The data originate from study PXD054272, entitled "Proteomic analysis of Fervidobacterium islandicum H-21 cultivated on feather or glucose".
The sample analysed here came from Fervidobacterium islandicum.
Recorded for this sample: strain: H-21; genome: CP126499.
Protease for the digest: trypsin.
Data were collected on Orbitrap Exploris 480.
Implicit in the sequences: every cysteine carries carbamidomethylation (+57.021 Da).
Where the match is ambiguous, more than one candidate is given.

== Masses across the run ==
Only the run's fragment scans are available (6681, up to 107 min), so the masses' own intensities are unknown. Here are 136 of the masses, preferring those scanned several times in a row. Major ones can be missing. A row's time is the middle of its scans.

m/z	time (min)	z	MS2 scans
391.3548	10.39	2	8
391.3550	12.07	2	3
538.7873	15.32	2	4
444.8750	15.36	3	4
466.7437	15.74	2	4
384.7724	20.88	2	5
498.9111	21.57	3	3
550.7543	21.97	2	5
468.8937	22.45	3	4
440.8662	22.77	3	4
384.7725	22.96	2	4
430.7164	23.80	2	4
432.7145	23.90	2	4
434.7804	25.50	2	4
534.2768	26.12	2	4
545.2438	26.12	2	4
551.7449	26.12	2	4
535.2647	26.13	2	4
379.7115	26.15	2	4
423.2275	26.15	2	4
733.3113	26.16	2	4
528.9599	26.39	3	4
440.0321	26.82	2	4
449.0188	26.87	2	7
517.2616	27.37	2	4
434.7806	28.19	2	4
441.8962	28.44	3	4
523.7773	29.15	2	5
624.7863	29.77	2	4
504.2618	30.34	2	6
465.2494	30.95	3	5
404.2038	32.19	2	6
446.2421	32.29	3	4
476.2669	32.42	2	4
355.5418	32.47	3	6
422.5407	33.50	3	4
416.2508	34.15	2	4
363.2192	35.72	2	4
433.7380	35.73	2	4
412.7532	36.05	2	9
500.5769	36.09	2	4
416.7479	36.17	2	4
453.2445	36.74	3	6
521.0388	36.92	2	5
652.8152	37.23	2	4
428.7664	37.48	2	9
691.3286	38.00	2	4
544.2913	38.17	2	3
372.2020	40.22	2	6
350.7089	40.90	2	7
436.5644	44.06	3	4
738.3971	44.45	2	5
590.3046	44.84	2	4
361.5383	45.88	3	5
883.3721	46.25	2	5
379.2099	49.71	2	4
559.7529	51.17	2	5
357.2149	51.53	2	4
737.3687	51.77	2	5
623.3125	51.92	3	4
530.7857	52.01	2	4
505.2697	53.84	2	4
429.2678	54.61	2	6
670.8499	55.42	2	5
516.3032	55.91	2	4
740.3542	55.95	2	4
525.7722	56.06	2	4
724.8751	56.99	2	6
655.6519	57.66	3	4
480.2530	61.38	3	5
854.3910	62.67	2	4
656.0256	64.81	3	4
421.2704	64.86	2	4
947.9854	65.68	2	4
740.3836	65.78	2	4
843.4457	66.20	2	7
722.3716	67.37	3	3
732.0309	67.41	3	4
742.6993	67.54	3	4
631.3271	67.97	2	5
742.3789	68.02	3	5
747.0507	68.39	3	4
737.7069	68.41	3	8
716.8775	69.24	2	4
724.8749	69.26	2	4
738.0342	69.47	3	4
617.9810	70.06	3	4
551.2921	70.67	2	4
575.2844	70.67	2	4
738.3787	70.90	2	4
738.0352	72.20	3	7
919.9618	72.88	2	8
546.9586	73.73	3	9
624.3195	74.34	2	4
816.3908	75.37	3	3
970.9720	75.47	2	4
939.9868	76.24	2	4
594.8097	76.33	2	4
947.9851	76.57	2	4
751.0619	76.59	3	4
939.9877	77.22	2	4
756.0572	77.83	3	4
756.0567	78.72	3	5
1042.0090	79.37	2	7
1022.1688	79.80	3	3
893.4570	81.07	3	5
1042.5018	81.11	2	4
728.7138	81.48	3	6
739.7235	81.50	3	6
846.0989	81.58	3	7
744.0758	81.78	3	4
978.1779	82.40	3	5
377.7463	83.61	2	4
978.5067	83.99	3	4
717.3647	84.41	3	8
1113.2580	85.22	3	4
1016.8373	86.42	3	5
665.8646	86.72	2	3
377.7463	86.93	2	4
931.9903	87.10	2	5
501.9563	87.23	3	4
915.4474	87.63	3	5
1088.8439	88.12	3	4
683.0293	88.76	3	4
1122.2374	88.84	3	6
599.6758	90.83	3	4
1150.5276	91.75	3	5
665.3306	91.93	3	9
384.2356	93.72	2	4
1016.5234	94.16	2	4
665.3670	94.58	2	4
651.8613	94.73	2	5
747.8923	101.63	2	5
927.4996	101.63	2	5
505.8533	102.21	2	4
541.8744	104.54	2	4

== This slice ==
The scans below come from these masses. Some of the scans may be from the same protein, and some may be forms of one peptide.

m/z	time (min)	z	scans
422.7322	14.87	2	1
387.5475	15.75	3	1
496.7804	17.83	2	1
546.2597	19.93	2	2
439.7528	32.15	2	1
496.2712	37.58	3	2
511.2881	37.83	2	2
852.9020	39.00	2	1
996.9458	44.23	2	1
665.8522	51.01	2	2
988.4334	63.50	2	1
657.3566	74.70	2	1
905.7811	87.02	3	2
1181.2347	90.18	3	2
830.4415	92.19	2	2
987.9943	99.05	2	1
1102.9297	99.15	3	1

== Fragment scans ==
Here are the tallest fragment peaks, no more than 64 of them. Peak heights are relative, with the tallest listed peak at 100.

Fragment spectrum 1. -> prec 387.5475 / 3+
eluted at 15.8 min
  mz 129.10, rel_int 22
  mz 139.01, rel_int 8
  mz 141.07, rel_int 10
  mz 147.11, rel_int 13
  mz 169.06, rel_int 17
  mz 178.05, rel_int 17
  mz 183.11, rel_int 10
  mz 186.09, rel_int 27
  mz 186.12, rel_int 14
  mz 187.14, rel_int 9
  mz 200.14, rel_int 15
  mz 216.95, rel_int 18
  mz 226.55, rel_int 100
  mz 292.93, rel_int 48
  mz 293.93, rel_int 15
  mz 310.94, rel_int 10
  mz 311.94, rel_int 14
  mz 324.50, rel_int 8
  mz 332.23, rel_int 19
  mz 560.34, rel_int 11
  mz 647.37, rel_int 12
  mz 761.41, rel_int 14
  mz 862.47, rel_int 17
Match: ANLTNSDIGKK
Est. probability: 99%
Assignments:
129.10 y1-H2O
147.11 y1
169.06 b2-NH3
186.09 b2
332.23 y3
560.34 y5
647.37 y6
761.41 y7
862.47 y8

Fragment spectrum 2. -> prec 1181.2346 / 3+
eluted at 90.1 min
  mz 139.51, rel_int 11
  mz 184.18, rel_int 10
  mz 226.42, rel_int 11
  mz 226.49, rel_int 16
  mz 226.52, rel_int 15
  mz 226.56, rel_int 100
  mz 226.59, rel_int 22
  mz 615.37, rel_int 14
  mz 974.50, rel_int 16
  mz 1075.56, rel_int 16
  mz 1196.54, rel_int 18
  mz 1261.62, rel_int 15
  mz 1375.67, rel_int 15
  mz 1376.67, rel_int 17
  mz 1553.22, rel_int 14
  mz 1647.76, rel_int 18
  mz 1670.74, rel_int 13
Match: NSSVTATNSGNYPYVGGLIGDVNADTGSTNPMIVR
Est. probability: 60%
Assignments:
615.37 y5
974.50 y9
1075.56 y10
1196.54 b12
1261.62 y12
1375.67 y13
1376.67 y13 iso1

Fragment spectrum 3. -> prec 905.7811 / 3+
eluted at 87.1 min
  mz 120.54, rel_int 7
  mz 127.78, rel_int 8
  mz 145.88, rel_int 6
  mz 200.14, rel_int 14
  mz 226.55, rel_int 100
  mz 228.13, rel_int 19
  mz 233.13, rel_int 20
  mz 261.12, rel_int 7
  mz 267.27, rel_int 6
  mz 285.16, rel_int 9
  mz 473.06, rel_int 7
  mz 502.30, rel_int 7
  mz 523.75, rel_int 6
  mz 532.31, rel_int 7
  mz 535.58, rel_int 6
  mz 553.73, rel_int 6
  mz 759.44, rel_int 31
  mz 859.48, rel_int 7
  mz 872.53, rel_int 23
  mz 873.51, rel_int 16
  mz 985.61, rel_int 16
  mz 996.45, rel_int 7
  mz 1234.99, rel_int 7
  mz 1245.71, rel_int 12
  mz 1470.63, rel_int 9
Match: NIGYTFAGGDGSESNPYLIGTVNQLK
Est. probability: 90%
Assignments:
200.14 a2
228.13 b2
233.13 internal PY-CO
261.12 internal PY
285.16 b3
502.30 y4
759.44 y7
872.53 y8
985.61 y9
996.45 b10
1245.71 y11
1470.63 b15

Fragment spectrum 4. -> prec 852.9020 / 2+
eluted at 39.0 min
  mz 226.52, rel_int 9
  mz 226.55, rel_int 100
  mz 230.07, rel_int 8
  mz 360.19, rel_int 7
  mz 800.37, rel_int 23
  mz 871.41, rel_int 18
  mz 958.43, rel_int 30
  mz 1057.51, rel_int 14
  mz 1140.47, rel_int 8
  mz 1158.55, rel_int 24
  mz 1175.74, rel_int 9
Match: FADNVTVSAPNNDNAR
Est. probability: 90%
Assignments:
360.19 y3
800.37 y7
871.41 y8
958.43 y9
1057.51 y10
1158.55 y11

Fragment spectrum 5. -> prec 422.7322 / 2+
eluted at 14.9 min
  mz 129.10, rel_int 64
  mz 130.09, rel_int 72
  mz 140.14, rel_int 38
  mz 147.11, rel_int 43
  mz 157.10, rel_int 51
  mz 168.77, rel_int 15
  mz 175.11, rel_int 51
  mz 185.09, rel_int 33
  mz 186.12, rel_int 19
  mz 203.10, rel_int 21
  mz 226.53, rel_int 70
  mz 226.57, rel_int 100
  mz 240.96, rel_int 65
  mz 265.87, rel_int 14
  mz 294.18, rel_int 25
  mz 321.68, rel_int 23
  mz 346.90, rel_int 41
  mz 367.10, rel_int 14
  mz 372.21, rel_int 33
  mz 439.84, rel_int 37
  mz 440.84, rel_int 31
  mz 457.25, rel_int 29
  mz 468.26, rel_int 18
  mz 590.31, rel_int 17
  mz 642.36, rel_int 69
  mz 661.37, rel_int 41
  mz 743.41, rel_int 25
Match: TTGKYFK
Est. probability: 98%
Assignments:
129.10 y1-H2O
130.09 y1-NH3
147.11 y1
175.11 a2
185.09 b2-H2O
186.12 internal GK
203.10 b2
294.18 y2
321.68 y5++
372.21 y6++
457.25 y3
642.36 y5
743.41 y6

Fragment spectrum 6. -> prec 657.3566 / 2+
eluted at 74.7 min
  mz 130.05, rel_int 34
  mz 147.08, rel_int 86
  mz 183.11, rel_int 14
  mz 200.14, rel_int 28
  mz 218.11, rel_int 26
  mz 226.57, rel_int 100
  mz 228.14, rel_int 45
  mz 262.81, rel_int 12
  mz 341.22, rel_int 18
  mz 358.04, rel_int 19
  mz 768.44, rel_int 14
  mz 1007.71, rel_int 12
Match: NLILENANITAQ
Est. probability: 90%
Assignments:
130.05 y1-NH3
147.08 y1
200.14 a2
218.11 y2
228.14 b2
341.22 b3
768.44 b7

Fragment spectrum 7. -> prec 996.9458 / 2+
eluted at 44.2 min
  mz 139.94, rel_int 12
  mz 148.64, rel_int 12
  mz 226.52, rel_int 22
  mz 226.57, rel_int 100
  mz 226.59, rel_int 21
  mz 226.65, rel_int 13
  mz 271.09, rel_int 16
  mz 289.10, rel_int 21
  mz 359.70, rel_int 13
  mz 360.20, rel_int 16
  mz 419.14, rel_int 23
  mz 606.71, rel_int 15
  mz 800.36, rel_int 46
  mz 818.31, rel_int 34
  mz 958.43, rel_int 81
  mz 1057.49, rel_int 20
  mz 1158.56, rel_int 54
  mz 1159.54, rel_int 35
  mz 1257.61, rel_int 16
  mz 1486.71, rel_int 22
Against scan 4, the neutral mass is about 288.09 Da heavier. Recurring here: that scan's y3, y7, y9, y10 and y11.
Match: QCFADNVTVSAPNNDNAR
Est. probability: 90%
Assignments:
271.09 b2-H2O
289.10 b2
360.20 y3
419.14 b3-NH3
800.36 y7
818.31 b7-NH3
958.43 y9
1057.49 y10
1158.56 y11
1257.61 y12
1486.71 y14

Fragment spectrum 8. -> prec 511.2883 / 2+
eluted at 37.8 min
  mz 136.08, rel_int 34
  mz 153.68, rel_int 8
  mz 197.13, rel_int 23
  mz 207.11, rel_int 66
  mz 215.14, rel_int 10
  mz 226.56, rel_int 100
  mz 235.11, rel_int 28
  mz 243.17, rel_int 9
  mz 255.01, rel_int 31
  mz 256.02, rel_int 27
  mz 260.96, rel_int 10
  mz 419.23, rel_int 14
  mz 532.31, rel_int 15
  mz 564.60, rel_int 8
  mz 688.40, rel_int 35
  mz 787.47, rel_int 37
Match: AYVGVLSGGAK
Est. probability: 90%
Assignments:
136.08 imm. Y
207.11 a2
235.11 b2
419.23 y5
532.31 y6
688.40 y8
787.47 y9

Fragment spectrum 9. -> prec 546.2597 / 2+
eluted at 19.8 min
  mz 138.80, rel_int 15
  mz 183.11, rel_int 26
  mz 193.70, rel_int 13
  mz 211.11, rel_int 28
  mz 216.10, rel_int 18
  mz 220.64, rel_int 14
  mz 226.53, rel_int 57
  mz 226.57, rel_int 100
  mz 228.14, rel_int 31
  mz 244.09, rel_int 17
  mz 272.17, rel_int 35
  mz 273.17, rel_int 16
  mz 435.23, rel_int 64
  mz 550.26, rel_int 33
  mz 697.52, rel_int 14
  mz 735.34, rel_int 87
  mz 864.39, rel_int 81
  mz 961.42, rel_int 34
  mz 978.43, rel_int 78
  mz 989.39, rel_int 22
Match: INEGQDYPR
Est. probability: 99%
Assignments:
211.11 b2-NH3
216.10 internal NE-CO
228.14 b2
244.09 internal NE
272.17 y2
435.23 y3
550.26 y4
735.34 y6
864.39 y7
978.43 y8

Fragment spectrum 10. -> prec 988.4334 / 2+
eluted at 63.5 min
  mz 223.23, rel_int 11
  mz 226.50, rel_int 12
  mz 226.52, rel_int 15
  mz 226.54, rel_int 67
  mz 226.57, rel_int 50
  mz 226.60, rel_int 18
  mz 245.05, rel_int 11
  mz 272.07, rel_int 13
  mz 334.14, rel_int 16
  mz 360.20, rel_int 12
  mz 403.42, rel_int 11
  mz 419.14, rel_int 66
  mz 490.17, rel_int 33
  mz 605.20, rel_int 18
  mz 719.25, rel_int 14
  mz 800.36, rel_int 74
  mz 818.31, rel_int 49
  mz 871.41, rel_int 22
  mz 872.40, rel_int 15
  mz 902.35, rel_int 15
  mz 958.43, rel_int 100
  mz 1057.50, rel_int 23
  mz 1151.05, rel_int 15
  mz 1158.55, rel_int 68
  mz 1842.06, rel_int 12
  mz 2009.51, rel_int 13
Relative to scan 7, this peptide measures about 17.02 Da lighter. Recurring here: that scan's y3, y7, y9, y10 and y11. Shifted by that mass: that scan's b2 to 272.07.
Match: [Gln->pyro-Glu]-QCFADNVTVSAPNNDNAR
Est. probability: 99%
Assignments:
272.07 b2
334.14 internal FAD
360.20 y3
419.14 b3
490.17 b4
605.20 b5
719.25 b6
800.36 y7
818.31 b7
871.41 y8
958.43 y9
1057.50 y10
1158.55 y11

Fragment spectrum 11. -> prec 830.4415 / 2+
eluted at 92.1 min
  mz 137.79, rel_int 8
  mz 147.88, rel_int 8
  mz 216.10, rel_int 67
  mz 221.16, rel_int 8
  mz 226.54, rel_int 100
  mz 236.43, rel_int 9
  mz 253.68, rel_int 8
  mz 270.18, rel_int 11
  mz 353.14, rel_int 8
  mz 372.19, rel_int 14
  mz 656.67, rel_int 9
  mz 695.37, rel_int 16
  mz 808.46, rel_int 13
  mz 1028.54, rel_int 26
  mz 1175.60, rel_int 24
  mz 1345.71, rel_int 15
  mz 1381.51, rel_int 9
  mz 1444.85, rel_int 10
Match: TNVGLFGYIYNATVK
Est. probability: 99%
Assignments:
216.10 b2
270.18 internal VGL
372.19 b4
695.37 y6
808.46 y7
1028.54 y9
1175.60 y10
1345.71 y12

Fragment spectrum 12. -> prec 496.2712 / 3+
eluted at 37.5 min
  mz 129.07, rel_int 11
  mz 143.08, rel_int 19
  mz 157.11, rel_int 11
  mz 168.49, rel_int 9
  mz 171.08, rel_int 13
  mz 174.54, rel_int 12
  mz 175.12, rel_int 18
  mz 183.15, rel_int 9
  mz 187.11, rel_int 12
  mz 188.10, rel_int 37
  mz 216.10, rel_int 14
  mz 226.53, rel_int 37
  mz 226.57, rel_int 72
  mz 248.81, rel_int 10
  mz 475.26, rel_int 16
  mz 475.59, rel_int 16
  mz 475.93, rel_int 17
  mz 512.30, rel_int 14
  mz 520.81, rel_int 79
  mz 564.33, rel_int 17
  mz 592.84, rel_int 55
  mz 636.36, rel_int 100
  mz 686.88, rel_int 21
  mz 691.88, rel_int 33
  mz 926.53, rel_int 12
Match: NTSGSPLGEVTIRR
Est. probability: 90%
Assignments:
175.12 y1
188.10 a2
216.10 b2
512.30 y9-NH3++
520.81 y9++
564.33 y10++
592.84 y11++
636.36 y12++
686.88 y13++
926.53 y8-NH3

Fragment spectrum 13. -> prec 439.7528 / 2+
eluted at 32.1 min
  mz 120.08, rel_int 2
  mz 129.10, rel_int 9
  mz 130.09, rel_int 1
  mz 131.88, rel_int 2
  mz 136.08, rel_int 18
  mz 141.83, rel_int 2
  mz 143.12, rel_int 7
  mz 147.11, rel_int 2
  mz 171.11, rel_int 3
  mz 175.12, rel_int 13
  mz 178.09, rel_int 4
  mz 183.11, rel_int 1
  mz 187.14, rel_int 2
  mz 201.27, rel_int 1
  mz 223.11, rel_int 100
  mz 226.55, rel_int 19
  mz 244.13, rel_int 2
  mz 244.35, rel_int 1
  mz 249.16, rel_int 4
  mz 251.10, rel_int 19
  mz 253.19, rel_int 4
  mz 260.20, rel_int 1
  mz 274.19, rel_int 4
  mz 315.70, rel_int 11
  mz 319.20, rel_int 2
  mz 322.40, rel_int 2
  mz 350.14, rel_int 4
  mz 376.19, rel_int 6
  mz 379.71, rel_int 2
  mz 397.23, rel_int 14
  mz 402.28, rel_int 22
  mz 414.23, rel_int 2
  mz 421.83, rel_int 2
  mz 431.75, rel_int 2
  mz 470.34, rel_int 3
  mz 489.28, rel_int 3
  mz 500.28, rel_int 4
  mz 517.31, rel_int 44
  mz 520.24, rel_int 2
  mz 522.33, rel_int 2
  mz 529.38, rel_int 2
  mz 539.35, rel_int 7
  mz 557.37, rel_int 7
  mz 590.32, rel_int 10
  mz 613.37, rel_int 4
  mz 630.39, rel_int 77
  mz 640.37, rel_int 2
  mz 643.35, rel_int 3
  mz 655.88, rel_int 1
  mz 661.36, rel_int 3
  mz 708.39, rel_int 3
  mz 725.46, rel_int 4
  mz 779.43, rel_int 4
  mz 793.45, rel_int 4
Match: VAGEYVLK
Est. probability: 90%
Assignments:
129.10 y1-H2O
130.09 y1-NH3
136.08 imm. Y
143.12 a2
147.11 y1
171.11 b2
260.20 y2
520.24 b5
522.33 y4
708.39 y6
779.43 y7

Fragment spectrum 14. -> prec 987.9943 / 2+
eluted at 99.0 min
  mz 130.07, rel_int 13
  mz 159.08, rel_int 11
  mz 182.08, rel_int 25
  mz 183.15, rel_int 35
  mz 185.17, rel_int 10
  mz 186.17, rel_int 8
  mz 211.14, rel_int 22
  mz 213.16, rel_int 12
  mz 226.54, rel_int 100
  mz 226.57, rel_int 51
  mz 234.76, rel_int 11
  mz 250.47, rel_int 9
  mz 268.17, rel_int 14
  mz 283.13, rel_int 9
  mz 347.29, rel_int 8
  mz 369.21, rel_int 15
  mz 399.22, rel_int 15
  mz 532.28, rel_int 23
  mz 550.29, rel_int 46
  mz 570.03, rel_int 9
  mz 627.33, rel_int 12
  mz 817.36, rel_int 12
Match: LVADIDLQGANWEPIGTY
Est. probability: 90%
Assignments:
182.08 y1
185.17 a2
213.16 b2
268.17 internal PIG
283.13 y2
369.21 internal PIGT
399.22 b4
532.28 y5-H2O
550.29 y5
627.33 b6

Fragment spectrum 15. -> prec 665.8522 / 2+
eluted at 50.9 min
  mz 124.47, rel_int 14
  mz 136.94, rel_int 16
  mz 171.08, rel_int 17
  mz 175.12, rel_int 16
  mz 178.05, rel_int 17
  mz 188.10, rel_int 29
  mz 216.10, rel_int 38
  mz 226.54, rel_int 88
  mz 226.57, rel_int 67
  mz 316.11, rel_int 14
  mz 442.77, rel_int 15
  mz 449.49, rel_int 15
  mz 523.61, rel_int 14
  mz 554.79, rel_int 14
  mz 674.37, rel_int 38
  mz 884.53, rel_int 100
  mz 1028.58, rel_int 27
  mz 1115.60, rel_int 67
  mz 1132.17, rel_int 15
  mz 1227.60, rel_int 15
Compared with scan 12, this peptide measures about 156.10 Da lighter. The peaks in common include that scan's b2 and y1. Moved by the same mass, divided by the ion's charge: that scan's y9++ to 442.77 (y8++ here).
Match: NTSGSPLGEVTIR
Est. probability: 90%
Assignments:
175.12 y1
188.10 a2
216.10 b2
442.77 y8++
674.37 y6
884.53 y8
1028.58 y10
1115.60 y11

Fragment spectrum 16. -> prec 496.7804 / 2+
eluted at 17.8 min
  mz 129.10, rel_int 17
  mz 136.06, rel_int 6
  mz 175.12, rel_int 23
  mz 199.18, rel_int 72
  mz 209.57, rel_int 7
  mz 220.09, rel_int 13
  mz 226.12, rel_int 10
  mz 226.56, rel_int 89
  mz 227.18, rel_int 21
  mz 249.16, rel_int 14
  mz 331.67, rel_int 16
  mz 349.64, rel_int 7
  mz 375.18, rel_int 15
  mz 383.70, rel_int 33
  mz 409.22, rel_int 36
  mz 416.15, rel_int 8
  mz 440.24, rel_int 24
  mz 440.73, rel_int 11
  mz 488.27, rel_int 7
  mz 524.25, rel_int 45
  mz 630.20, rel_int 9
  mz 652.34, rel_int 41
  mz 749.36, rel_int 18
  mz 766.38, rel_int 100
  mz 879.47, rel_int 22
Match: LLNKDAYR
Est. probability: 99%
Assignments:
175.12 y1
199.18 a2
227.18 b2
375.18 y6-NH3++
383.70 y6++
409.22 y3
440.24 y7++
488.27 prec-NH3++
524.25 y4
652.34 y5
749.36 y6-NH3
766.38 y6
879.47 y7

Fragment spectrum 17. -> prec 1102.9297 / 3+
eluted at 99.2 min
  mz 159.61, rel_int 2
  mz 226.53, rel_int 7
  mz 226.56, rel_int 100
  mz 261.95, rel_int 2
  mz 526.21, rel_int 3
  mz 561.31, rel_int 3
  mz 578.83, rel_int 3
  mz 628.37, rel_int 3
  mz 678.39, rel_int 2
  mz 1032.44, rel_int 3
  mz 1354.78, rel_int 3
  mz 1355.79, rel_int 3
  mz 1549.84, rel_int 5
Match: ILTISKEEIEVVIINPVTGLLASYDDYNGK
Est. probability: 60%
Assignments:
578.83 b10++
628.37 b11++
1032.44 y9
1354.78 b12
1355.79 b12 iso1

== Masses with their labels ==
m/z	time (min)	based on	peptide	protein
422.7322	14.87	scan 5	TTGKYFK	GLUG domain-containing protein (A0AAI8GDW1)
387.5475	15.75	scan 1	ANLTNSDIGKK	GLUG domain-containing protein (A0AAI8GDW1)
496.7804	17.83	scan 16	LLNKDAYR	GLUG domain-containing protein (A0AAI8GDW1)
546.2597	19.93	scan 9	INEGQDYPR	GLUG domain-containing protein (A0AAI8GDW1)
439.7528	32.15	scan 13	VAGEYVLK	GLUG domain-containing protein (A0AAI8GDW1)
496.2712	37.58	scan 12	NTSGSPLGEVTIRR	GLUG domain-containing protein (A0AAI8GDW1)
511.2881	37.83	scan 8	AYVGVLSGGAK	GLUG domain-containing protein (A0AAI8GDW1)
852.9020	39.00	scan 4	FADNVTVSAPNNDNAR	GLUG domain-containing protein (A0AAI8GDW1)
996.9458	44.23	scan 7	QCFADNVTVSAPNNDNAR	GLUG domain-containing protein (A0AAI8GDW1)
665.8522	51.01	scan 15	NTSGSPLGEVTIR	GLUG domain-containing protein (A0AAI8GDW1)
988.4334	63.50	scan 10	[Gln->pyro-Glu]-QCFADNVTVSAPNNDNAR	GLUG domain-containing protein (A0AAI8GDW1)
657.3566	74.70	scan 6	NLILENANITAQ	GLUG domain-containing protein (A0AAI8GDW1)
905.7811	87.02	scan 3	NIGYTFAGGDGSESNPYLIGTVNQLK	GLUG domain-containing protein (A0AAI8GDW1)
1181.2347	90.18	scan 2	NSSVTATNSGNYPYVGGLIGDVNADTGSTNPMIVR (uncertain)	GLUG domain-containing protein (A0AAI8GDW1), if the peptide is right
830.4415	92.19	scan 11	TNVGLFGYIYNATVK	GLUG domain-containing protein (A0AAI8GDW1)
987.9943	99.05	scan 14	LVADIDLQGANWEPIGTY	GLUG domain-containing protein (A0AAI8GDW1)
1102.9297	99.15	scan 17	ILTISKEEIEVVIINPVTGLLASYDDYNGK (uncertain)	GLUG domain-containing protein (A0AAI8GDW1), if the peptide is right

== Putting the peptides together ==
- Scans 1, 3, 4, 5, 6, 7, 8, 9, 10, 11, 12, 13, 14, 15 and 16: 14 peptides of GLUG domain-containing protein (NA23_10010, A0AAI8GDW1). These scans cover residues 92-102, 358-365, 408-466, 497-534, 580-597, 644-657 and 734-742 of its 747 residues. Scans 2 and 17 may belong here too.